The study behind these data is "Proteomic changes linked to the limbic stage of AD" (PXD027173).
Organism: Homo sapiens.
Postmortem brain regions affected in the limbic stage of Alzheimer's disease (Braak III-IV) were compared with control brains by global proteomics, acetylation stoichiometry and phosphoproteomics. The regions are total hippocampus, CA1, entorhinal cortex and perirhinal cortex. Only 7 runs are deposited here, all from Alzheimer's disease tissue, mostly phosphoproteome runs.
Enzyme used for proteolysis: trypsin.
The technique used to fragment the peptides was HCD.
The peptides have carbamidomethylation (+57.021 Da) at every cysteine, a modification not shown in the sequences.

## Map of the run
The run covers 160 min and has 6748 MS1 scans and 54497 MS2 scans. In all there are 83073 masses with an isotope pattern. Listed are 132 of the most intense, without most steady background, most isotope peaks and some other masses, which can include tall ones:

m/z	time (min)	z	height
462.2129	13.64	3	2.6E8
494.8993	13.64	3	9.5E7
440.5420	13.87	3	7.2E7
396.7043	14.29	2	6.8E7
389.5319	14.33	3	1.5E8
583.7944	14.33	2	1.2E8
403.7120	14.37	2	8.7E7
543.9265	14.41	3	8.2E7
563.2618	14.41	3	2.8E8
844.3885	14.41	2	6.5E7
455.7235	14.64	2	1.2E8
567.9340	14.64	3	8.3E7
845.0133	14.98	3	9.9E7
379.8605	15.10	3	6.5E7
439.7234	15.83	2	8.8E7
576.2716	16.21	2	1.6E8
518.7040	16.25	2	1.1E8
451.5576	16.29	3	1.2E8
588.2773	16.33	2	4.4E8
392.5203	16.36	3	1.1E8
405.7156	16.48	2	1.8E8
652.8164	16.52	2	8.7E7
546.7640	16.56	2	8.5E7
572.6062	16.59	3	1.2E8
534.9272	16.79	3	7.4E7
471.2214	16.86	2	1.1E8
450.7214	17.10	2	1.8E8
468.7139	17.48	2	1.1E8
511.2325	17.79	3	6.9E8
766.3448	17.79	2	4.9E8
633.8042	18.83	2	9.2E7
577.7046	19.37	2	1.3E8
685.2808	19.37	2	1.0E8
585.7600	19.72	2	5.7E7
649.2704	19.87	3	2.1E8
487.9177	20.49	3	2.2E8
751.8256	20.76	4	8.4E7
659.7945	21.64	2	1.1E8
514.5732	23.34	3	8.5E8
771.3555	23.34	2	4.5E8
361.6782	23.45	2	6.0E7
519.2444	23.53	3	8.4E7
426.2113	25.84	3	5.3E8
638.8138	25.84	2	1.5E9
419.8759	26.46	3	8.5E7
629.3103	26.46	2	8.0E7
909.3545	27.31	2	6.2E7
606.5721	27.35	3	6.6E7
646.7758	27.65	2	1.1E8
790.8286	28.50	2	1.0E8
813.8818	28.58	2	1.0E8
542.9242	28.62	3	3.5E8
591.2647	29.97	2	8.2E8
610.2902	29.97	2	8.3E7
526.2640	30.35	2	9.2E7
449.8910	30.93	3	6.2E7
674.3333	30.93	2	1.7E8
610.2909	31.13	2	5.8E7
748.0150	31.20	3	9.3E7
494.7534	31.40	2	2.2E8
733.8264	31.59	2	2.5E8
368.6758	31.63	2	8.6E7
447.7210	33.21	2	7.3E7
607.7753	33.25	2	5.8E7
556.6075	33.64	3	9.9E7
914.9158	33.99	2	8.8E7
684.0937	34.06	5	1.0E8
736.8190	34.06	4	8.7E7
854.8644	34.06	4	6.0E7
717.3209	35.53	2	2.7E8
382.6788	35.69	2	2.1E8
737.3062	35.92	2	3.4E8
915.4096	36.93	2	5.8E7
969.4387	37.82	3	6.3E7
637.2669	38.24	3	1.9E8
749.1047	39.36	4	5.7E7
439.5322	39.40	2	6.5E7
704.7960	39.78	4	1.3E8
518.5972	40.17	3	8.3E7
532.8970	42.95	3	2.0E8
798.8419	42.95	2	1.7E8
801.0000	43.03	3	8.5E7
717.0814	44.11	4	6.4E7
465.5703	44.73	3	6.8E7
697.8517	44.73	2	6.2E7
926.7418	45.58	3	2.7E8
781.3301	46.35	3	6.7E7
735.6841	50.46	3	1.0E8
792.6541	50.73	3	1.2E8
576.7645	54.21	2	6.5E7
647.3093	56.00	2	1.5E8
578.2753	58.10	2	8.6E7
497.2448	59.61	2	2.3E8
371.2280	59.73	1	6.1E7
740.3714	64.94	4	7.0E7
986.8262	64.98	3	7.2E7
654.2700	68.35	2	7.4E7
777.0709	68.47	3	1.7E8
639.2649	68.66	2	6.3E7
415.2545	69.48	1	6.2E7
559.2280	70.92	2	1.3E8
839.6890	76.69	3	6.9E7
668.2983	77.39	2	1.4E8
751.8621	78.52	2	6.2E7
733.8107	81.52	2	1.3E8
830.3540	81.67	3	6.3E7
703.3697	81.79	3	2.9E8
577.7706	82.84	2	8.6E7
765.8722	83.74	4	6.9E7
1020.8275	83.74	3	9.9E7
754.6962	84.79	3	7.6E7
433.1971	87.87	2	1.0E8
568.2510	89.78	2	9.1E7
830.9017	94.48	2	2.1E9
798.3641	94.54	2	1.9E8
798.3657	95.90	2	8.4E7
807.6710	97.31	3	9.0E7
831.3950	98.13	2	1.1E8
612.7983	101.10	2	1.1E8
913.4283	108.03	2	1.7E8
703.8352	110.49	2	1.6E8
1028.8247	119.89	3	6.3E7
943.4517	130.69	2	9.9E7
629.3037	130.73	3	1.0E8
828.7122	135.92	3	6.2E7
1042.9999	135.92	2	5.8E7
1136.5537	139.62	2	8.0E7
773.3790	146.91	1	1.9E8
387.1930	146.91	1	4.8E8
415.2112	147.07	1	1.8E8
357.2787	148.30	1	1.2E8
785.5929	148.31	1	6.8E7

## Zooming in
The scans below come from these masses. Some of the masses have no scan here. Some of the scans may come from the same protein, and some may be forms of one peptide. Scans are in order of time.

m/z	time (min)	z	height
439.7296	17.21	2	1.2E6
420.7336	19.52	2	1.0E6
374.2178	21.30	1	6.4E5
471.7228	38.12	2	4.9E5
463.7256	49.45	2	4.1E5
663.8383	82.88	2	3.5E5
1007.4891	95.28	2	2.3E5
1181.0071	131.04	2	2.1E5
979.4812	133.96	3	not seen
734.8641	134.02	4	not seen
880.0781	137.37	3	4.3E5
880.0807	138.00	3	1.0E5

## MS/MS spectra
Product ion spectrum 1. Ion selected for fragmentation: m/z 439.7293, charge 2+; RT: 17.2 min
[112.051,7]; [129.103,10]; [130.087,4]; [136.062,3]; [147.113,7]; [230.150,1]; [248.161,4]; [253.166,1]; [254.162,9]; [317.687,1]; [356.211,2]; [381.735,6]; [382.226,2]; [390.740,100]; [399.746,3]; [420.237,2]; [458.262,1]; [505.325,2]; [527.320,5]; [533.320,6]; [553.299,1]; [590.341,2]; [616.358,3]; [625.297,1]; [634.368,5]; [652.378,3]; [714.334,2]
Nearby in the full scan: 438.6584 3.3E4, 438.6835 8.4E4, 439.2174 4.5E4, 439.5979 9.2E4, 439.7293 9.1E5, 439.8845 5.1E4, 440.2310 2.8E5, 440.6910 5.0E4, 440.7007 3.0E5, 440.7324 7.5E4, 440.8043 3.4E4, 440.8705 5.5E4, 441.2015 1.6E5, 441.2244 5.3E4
Peaks accounted for: y1 = 147.113, y2 = 248.161, y5 = 625.297, b2 = 254.162, y1-H2O = 129.103, y1-NH3 = 130.087, y2-H2O = 230.150, y5-H3PO4 = 527.320, b4-H3PO4 = 420.237, b5-H3PO4 = 533.320, b6-H3PO4 = 634.368, b6-H2O = 714.334, b6-H3PO4++ = 317.687, prec-H3PO4++ = 390.740
Best match: PRPS[+79.9663]ITK, 99%
Protein: Rho GTPase-activating protein 35 (ARHGAP35, Q9NRY4)

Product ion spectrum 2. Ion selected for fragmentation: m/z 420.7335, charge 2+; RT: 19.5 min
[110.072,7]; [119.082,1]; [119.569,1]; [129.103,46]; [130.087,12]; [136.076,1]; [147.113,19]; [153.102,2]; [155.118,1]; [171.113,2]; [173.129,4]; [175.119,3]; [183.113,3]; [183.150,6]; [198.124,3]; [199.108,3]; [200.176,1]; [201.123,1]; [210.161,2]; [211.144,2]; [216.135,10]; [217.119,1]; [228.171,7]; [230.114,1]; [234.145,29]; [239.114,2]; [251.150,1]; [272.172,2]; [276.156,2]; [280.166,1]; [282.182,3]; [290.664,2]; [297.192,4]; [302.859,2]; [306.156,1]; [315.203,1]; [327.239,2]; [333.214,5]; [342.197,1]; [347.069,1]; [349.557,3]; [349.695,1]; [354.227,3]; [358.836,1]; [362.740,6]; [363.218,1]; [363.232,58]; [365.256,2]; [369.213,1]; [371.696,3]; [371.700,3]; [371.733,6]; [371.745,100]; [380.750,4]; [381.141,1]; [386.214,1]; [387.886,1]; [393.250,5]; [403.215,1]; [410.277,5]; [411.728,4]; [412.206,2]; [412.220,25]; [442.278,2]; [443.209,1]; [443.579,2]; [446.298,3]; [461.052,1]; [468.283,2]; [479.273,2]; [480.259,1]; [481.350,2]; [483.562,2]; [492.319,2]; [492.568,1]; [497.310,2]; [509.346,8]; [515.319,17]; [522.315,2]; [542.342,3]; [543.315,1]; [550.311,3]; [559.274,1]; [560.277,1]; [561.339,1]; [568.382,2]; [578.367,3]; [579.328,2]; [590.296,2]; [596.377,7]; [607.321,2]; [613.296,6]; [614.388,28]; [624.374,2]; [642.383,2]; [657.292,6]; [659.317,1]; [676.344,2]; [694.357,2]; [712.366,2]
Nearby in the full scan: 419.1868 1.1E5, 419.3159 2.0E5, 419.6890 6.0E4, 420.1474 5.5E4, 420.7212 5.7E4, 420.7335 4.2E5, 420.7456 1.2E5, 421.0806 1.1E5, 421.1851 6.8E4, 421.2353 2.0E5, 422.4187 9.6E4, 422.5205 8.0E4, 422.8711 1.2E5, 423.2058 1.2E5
Peaks accounted for: y1 = 147.113, y2 = 234.145, y3 = 333.214, y4 = 446.298, y5 = 613.296, y6 = 712.366, b2 = 228.171, b5 = 607.321, b6 = 694.357, y1-H2O = 129.103, y1-NH3 = 130.087, y2-H2O = 216.135, y2-NH3 = 217.119, y3-H2O = 315.203, y5-H3PO4 = 515.319, y6-H3PO4 = 614.388, b2-H2O = 210.161, b2-NH3 = 211.144, b3-H3PO4 = 297.192, b4-H3PO4 = 410.277, b5-H3PO4 = 509.346, b5-NH3 = 590.296, b6-H3PO4 = 596.377, b6-H2O = 676.344, a2 = 200.176, a5 = 579.328, prec-H3PO4++ = 371.745, prec-H2O++ = 411.728, prec-NH3++ = 412.220
Best match: KVS[+79.9663]IVSK, 99%
Protein: Rho GTPase-activating protein 35 (ARHGAP35, Q9NRY4)

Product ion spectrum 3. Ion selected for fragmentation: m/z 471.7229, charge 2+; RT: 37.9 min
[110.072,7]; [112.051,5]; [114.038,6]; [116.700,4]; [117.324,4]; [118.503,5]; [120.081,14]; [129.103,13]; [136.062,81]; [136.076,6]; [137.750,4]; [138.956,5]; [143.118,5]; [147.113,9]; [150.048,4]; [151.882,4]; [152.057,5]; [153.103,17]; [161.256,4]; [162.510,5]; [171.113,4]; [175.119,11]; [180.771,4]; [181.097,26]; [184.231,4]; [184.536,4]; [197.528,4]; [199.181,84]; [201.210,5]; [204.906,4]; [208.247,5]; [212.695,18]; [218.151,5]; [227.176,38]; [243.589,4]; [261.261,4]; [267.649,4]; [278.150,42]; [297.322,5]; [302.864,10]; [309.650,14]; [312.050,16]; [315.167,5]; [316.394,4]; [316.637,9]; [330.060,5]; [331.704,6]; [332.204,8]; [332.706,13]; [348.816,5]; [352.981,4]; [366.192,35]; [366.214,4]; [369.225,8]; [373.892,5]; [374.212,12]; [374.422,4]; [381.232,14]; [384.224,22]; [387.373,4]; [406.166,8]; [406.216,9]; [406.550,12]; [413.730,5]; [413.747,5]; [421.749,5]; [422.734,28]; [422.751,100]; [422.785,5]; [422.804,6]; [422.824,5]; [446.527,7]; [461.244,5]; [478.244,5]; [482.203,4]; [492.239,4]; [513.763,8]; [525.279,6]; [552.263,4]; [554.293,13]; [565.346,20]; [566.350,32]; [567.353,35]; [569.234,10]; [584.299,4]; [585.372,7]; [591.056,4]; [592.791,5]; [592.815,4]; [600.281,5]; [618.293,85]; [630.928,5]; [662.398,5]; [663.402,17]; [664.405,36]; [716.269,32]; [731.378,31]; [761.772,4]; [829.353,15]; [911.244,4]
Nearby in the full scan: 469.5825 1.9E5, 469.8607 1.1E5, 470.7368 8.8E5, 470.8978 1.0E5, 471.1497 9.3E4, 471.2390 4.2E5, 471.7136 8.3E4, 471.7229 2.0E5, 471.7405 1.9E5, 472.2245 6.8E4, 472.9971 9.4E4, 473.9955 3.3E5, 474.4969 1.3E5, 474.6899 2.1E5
Peaks accounted for: y1 = 147.113, y2 = 218.151, y4 = 482.203, y5 = 569.234, y6 = 716.269, y7 = 829.353, b2 = 227.176, b3 = 374.212, b4 = 461.244, y1-H2O = 129.103, y4-H3PO4 = 384.224, y6-H3PO4 = 618.293, y6-H3PO4++ = 309.650, y7-H3PO4 = 731.378, y7-H3PO4++ = 366.192, a2 = 199.181, prec-H3PO4++ = 422.734
Best match: ILM[+15.9949]SPS[+79.9663]AK, 95%
Protein: Inositol polyphosphate-5-phosphatase A (INPP5A, Q14642)

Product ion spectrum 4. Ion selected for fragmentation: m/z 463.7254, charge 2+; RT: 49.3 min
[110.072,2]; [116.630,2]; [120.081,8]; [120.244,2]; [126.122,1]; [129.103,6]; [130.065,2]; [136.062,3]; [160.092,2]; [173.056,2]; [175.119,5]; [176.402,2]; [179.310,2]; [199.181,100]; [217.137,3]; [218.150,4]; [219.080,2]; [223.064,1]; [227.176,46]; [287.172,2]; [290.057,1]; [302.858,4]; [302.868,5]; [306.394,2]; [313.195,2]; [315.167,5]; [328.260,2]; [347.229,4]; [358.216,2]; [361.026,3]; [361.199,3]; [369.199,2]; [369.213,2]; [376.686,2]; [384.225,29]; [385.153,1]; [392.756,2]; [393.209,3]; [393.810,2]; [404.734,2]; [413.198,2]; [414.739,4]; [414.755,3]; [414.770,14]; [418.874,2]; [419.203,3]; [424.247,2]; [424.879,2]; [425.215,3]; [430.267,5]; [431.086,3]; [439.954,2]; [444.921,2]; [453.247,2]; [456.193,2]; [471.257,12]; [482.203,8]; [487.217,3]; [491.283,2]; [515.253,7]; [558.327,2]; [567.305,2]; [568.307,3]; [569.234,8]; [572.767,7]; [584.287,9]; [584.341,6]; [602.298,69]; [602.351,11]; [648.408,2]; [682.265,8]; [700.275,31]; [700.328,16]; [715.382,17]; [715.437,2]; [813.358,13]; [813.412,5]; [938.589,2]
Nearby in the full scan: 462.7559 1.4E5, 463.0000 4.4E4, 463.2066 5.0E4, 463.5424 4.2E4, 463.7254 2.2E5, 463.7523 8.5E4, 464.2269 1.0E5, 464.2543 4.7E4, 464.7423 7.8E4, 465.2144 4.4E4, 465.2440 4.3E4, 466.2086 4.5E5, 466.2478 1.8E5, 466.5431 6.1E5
Relative to scan 3, this peptide measures about 16.00 Da lighter. Shared peaks include that scan's b2, y2, y4 and y5. Shifted by that mass: scan 3's b3 to 358.216, y6 to 700.275, y7 to 813.358.
Peaks accounted for: y2 = 218.150, y3 = 385.153, y4 = 482.203, y5 = 569.234, y6 = 700.275, y7 = 813.358, b2 = 227.176, b3 = 358.216, y1-H2O = 129.103, y3-H3PO4 = 287.172, y4-H3PO4 = 384.225, y5-H3PO4 = 471.257, y6-H3PO4 = 602.298, y6-H2O = 682.265, y7-H3PO4 = 715.382, a2 = 199.181, prec-H3PO4++ = 414.739, int MS = 219.080
Best match: ILMSPS[+79.9663]AK, 99%
Protein: Inositol polyphosphate-5-phosphatase A (INPP5A, Q14642)

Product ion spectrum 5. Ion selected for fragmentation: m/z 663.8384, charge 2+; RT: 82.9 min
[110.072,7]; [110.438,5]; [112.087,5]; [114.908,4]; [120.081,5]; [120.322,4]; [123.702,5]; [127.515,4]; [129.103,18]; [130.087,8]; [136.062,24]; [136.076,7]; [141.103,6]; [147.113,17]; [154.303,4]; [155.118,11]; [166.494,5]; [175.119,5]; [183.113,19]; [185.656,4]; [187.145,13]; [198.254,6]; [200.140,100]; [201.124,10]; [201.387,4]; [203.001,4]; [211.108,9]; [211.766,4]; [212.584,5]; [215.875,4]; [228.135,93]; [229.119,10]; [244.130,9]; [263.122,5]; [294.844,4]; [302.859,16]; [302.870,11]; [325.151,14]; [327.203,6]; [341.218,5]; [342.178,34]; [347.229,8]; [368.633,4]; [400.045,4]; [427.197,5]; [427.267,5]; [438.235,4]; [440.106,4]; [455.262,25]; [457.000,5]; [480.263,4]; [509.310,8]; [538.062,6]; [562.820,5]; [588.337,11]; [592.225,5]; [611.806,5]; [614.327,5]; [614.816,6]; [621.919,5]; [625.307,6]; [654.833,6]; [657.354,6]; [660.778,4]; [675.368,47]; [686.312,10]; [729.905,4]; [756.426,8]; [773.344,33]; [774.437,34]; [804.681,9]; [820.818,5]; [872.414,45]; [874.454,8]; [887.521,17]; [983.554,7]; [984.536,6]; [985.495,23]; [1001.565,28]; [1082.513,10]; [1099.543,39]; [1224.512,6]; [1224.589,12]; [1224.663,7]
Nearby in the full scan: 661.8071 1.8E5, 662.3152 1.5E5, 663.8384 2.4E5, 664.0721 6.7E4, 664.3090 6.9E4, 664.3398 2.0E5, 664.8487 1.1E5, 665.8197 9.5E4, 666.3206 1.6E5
Peaks accounted for: y1 = 147.113, y3 = 347.229, y6 = 686.312, y7 = 773.344, y8 = 872.414, y9 = 985.495, y10 = 1099.543, b2 = 228.135, b3 = 342.178, b4 = 455.262, y1-H2O = 129.103, y1-NH3 = 130.087, y6-H3PO4 = 588.337, y7-H3PO4 = 675.368, y8-H3PO4 = 774.437, y9-H3PO4 = 887.521, y10-H3PO4 = 1001.565, y10-NH3 = 1082.513, b2-NH3 = 211.108, b3-NH3 = 325.151, b4-NH3 = 438.235, a2 = 200.140, a4 = 427.267, prec-H2O++ = 654.833, int SI-H2O = 183.113, int SI = 201.124, int NLV = 327.203, int LNL = 341.218
Best match: NLNLVSS[+79.9663]TASIK, 55%; else NLNLVSST[+79.9663]ASIK, 25%; else NLNLVSSTAS[+79.9663]IK, 20%
Same sequence; the site is what is uncertain.
Protein: Rho GTPase-activating protein 35 (ARHGAP35, Q9NRY4)

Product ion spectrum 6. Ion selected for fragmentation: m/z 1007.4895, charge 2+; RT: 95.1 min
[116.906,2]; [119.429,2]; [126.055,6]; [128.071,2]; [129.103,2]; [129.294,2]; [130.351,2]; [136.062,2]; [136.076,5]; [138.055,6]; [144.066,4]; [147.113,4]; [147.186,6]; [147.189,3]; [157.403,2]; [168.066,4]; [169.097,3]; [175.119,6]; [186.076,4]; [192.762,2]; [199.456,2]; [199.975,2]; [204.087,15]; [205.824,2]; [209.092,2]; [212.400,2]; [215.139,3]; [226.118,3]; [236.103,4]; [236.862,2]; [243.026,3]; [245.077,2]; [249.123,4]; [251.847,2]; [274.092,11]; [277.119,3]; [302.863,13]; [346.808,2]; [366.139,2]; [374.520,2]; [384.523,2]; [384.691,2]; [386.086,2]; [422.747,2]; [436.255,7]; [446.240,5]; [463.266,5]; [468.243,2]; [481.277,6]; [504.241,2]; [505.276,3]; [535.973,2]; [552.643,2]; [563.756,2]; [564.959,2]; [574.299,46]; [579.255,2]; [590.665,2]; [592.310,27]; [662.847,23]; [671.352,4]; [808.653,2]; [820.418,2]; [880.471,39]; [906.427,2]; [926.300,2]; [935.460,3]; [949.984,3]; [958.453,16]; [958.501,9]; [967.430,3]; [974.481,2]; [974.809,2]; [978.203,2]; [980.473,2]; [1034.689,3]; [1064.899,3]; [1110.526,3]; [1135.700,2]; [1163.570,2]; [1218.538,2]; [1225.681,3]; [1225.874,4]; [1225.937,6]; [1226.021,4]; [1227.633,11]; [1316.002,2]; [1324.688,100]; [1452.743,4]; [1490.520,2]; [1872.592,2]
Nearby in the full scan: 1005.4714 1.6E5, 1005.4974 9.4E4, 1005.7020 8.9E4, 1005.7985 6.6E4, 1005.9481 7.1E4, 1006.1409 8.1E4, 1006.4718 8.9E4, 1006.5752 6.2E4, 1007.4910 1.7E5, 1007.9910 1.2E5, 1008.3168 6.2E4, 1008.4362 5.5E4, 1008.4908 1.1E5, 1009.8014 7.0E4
Peaks accounted for: y1 = 175.119, y7 = 820.418, y11 = 1227.633, y12 = 1324.688, y12++ = 662.847, y13 = 1452.743, y16++ = 880.471, b6-H3PO4 = 592.310, prec-H3PO4++ = 958.501, int LT = 215.139, int QP = 226.118, int PPLQ = 436.255, int PPPVN = 505.276
Best match: S[+79.9663]SPPLQPPPVNSLTTENR, 70%; else SS[+79.9663]PPLQPPPVNSLTTENR, 20%
Same sequence; the site is what is uncertain.
Protein: Ubiquitin carboxyl-terminal hydrolase CYLD (CYLD, Q9NQC7)

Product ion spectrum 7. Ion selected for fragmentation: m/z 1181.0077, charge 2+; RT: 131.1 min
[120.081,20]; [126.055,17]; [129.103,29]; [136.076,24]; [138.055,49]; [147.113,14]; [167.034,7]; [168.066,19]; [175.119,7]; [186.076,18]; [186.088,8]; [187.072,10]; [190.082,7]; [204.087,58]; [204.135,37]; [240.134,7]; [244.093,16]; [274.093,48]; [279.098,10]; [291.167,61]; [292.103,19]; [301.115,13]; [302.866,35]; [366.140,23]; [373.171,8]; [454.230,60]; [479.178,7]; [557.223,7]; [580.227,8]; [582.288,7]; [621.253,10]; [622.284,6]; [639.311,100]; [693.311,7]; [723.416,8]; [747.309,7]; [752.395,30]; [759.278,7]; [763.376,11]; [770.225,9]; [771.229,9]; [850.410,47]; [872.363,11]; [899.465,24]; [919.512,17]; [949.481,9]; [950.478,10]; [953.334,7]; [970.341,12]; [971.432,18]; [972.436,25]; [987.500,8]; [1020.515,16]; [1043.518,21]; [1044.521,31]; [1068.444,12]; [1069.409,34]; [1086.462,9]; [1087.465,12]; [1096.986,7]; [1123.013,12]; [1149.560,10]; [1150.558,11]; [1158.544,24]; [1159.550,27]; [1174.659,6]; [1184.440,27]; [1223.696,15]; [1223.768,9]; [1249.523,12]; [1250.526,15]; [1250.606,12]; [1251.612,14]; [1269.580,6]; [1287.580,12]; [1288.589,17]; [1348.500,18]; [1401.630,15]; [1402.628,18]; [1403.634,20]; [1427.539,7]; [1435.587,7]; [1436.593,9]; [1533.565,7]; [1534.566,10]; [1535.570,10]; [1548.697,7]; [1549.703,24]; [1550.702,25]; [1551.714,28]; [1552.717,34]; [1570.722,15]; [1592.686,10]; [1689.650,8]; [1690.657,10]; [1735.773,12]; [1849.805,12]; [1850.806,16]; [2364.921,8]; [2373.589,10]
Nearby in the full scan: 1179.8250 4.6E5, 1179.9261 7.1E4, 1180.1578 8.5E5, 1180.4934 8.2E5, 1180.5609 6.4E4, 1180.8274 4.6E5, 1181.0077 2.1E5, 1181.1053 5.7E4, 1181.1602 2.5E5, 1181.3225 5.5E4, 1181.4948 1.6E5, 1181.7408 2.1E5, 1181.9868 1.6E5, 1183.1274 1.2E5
Peaks accounted for: y1 = 175.119, y6 = 763.376, y7 = 850.410, y8 = 949.481, y9 = 1020.515, y10 = 1149.560, y11 = 1250.606, b4 = 479.178, b5 = 580.227, b6 = 693.311, imm. F = 120.081, imm. Y = 136.076, y8 M+1 = 950.478, y10 M+1 = 1150.558, y11 M+1 = 1251.612
Best match: FSEDTLS[+79.9663]SYTEAVSSQEMLR selected as M+1, 35%; else FSEDTLSS[+79.9663]YTEAVSSQEMLR selected as M+1, 35%; else FSEDTLSSY[+79.9663]TEAVSSQEMLR selected as M+1, 15%
Same sequence; the site is what is uncertain.
Protein: Transmembrane protein 94 (TMEM94, Q12767)

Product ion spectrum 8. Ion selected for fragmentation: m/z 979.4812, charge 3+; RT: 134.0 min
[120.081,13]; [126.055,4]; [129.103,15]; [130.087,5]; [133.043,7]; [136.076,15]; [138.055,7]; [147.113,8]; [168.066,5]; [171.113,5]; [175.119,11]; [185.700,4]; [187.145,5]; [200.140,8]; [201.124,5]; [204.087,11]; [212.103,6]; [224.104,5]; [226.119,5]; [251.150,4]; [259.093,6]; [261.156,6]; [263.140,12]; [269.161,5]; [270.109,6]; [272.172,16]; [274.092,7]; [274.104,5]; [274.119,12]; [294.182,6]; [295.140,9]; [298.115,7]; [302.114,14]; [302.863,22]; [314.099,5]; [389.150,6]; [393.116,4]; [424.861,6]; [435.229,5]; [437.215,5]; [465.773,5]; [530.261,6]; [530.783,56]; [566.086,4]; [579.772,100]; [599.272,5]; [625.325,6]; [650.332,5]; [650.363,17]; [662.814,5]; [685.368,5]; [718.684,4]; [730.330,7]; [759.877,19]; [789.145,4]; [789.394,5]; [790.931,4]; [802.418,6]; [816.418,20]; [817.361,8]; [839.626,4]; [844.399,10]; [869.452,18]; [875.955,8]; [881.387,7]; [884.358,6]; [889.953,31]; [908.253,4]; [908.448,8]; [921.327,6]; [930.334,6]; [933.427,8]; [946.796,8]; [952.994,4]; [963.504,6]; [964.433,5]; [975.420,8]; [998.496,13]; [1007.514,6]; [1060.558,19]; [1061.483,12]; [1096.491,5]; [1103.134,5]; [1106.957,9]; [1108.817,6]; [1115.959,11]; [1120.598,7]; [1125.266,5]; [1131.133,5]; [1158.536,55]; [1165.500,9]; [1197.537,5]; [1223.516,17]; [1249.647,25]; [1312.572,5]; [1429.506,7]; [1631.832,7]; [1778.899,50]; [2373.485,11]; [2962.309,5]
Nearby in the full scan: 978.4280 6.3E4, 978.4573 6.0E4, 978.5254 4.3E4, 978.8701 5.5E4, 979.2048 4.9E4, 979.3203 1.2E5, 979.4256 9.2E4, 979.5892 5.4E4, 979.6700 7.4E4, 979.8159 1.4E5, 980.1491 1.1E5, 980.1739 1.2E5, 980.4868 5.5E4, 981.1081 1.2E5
Peaks accounted for: y1 = 175.119, y2 = 272.172, y6 = 650.363, y7 = 817.361, y8 = 964.433, y9 = 1061.483, y10 = 1158.536, y10++ = 579.772, y15++ = 844.399, b2 = 171.113, b8 = 908.448, b9 = 1007.514, b10 = 1120.598, b11 = 1249.647, b11++ = 625.325, b14++ = 759.877, b15 = 1631.832, b15++ = 816.418, b16 = 1778.899, b16++ = 889.953, y9-H3PO4 = 963.504, y10-H3PO4++ = 530.783, int HI = 251.150, int PGD = 270.109, int PGDLF = 530.261, imm. F = 120.081
Best match: GIKDDEHIVLEPGDLFPPFS[+79.9663]PPPSPR, 70%; else GIKDDEHIVLEPGDLFPPFSPPPS[+79.9663]PR, 25%
Same sequence; the site is what is uncertain.
Protein: Transmembrane protein 94 (TMEM94, Q12767)

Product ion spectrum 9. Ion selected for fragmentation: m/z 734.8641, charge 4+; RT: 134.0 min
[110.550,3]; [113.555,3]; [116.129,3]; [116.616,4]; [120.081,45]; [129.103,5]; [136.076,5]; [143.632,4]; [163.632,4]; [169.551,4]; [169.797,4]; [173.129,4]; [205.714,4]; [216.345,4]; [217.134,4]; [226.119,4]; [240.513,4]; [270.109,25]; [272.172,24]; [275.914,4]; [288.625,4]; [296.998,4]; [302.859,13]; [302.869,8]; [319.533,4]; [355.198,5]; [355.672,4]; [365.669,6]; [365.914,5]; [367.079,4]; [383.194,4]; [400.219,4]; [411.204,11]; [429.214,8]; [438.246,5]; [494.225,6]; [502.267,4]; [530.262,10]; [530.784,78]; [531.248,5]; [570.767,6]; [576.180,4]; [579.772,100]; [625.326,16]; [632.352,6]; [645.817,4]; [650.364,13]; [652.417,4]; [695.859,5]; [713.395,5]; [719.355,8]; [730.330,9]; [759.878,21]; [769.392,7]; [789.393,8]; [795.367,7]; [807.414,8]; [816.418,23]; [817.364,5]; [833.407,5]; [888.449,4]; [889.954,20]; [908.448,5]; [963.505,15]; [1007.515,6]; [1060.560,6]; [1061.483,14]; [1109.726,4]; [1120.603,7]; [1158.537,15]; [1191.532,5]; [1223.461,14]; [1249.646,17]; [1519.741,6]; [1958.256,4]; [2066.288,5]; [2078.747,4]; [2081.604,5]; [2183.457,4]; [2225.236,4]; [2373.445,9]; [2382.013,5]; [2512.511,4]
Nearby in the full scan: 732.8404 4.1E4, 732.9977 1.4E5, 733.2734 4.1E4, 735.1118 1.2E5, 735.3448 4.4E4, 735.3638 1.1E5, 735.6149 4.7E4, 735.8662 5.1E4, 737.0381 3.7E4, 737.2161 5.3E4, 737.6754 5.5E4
Peaks accounted for: y2 = 272.172, y6 = 730.330, y6++ = 365.669, y7 = 817.364, y9 = 1061.483, y9++ = 531.248, y10 = 1158.537, y10++ = 579.772, b7 = 795.367, b8 = 908.448, b9 = 1007.515, b10 = 1120.603, b11 = 1249.646, b11++ = 625.326, b14++ = 759.878, b15++ = 816.418, b16++ = 889.954, y4-H3PO4 = 438.246, y6-H3PO4 = 632.352, y9-H3PO4 = 963.505, y10-H3PO4 = 1060.560, y10-H3PO4++ = 530.784, y10-H2O++ = 570.767, b15-H2O++ = 807.414, int PGD = 270.109, int PGDL = 383.194, int PPFS = 429.214, int PGDLF = 530.262, imm. F = 120.081
Best match: GIKDDEHIVLEPGDLFPPFSPPPS[+79.9663]PR, 90%; else GIKDDEHIVLEPGDLFPPFS[+79.9663]PPPSPR, 5%
Same sequence; the site is what is uncertain.
Protein: Transmembrane protein 94 (TMEM94, Q12767)

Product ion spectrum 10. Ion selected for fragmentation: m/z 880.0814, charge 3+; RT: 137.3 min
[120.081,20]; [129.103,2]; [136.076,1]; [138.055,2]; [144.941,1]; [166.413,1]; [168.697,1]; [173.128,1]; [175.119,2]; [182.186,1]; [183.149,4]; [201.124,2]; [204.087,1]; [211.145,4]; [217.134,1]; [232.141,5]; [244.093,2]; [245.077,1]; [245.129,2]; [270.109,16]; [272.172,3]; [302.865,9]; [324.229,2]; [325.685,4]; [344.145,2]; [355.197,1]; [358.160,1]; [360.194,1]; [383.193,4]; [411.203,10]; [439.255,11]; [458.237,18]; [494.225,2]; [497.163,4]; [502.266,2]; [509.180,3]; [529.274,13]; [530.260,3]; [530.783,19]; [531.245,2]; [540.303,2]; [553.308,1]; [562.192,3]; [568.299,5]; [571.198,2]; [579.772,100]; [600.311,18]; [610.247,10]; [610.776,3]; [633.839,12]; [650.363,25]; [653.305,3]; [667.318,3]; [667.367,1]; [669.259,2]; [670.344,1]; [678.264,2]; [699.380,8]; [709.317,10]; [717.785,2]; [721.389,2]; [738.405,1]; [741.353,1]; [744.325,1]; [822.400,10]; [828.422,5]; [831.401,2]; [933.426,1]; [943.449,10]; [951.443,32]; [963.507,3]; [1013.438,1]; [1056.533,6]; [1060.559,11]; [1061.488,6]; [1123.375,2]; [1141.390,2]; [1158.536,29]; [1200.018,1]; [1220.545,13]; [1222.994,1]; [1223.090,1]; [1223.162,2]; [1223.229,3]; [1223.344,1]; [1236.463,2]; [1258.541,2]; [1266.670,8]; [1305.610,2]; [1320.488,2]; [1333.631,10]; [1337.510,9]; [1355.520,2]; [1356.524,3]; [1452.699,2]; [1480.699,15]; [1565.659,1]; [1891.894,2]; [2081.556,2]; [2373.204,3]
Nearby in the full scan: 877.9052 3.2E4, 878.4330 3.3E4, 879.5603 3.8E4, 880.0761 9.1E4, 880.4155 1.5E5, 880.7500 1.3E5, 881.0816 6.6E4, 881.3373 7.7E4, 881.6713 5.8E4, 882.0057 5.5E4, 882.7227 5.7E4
Relative to scan 9, this peptide measures about 298.20 Da lighter. Recurring here: that scan's y2, y9, y9++, y10 and y10++. Moved by the same mass: scan 9's b7 to 497.163 (b4 here), b8 to 610.247 (b5 here), b9 to 709.317 (b6 here), b10 to 822.400 (b7 here), b11 to 951.443 (b8 here).
Peaks accounted for: y1 = 175.119, y2 = 272.172, y5 = 553.308, y6 = 650.363, y6++ = 325.685, y9 = 1061.488, y9++ = 531.245, y10 = 1158.536, y10++ = 579.772, y11 = 1305.610, y11++ = 653.305, b4 = 497.163, b5 = 610.247, b6 = 709.317, b7 = 822.400, b8 = 951.443, b11 = 1220.545, b11++ = 610.776, b12 = 1333.631, b12++ = 667.318, b13 = 1480.699, y7-H3PO4++ = 360.194, y9-H3PO4 = 963.507, y10-H3PO4 = 1060.559, y10-H3PO4++ = 530.783, b8-H2O = 933.426, a13 = 1452.699, int FP-CO = 217.134, int DE = 245.077, int FP = 245.129, int PGD = 270.109, int PGDL = 383.193, int VLEP = 439.255, int PPFS[+79.9663] = 509.180, int PGDLF = 530.260, imm. F = 120.081
Best match: DDEHIVLEPGDLFPPFS[+79.9663]PPPSPR, 99%
Protein: Transmembrane protein 94 (TMEM94, Q12767)

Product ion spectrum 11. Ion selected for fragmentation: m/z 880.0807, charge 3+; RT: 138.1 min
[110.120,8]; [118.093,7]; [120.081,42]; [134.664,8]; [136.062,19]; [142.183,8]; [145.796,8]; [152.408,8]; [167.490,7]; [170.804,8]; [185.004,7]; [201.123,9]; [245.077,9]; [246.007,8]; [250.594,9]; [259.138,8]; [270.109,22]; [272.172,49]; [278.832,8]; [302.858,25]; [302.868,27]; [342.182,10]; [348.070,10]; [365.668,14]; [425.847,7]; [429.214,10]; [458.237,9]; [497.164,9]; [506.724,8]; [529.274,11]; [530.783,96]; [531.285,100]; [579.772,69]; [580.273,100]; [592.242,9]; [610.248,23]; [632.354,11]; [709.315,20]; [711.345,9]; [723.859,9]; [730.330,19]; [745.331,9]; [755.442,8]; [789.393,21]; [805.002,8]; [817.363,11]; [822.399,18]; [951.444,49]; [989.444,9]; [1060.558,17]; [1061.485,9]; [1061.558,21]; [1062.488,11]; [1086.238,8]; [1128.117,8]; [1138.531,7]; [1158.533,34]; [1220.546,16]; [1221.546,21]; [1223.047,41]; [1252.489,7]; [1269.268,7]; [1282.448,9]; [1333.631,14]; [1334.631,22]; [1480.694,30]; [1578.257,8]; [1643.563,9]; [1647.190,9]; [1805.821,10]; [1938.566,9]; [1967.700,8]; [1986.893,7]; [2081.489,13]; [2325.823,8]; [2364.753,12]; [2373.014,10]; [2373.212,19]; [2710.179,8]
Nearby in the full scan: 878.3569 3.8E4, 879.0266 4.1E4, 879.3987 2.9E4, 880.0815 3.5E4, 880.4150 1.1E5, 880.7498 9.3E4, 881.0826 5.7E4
The same precursor as scan 10. A modification may sit on another residue here, which would move the fragments between the two sites. Recurring here: scan 10's b8, b11, b12, b13, y2, y9, y10 and y10++.
Peaks accounted for: y2 = 272.172, y6 = 730.330, y6++ = 365.668, y7 = 817.363, y9 = 1061.485, y10 = 1158.533, y10++ = 579.772, b4 = 497.164, b5 = 610.248, b6 = 709.315, b7 = 822.399, b8 = 951.444, b11 = 1220.546, b12 = 1333.631, b13 = 1480.694, y6-H3PO4 = 632.354, y10-H3PO4 = 1060.558, y10-H3PO4++ = 530.783, b5-H2O = 592.242, int DE = 245.077, int PGD = 270.109, int FPP = 342.182, int PPFS = 429.214, imm. F = 120.081, y10-H3PO4++ M+1 = 531.285, y10-H3PO4 M+1 = 1061.558, y9 M+1 = 1062.488, b11 M+1 = 1221.546, b12 M+1 = 1334.631
Best match: DDEHIVLEPGDLFPPFSPPPS[+79.9663]PR, 99%
Protein: Transmembrane protein 94 (TMEM94, Q12767)

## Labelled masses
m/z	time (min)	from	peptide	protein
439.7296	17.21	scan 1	PRPS[+79.9663]ITK	ARHGAP35
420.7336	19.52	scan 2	KVS[+79.9663]IVSK	ARHGAP35
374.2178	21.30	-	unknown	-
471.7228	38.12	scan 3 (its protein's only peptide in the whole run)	ILM[+15.9949]SPS[+79.9663]AK	INPP5A (rests on one peptide)
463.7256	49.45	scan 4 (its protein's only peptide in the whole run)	ILMSPS[+79.9663]AK	INPP5A (rests on one peptide)
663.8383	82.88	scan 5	NLNLVSS[+79.9663]TASIK (site uncertain)	ARHGAP35
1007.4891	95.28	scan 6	S[+79.9663]SPPLQPPPVNSLTTENR (site uncertain)	CYLD
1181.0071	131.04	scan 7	FSEDTLS[+79.9663]SYTEAVSSQEMLR selected as M+1 (site uncertain)	TMEM94
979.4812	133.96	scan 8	GIKDDEHIVLEPGDLFPPFS[+79.9663]PPPSPR (site uncertain)	TMEM94
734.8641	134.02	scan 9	GIKDDEHIVLEPGDLFPPFSPPPS[+79.9663]PR (site uncertain)	TMEM94
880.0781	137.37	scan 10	DDEHIVLEPGDLFPPFS[+79.9663]PPPSPR	TMEM94
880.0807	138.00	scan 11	DDEHIVLEPGDLFPPFSPPPS[+79.9663]PR	TMEM94

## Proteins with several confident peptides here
- Scans 1, 2 and 5: 3 peptides of Rho GTPase-activating protein 35 (ARHGAP35, Q9NRY4). These scans cover residues 764-775, 1148-1154 and 1233-1239 of its 1499 residues.
- Scans 7, 8, 9, 10 and 11: 3 peptides of Transmembrane protein 94 (TMEM94, Q12767). These scans cover residues 202-227 and 361-380 of its 1356 residues.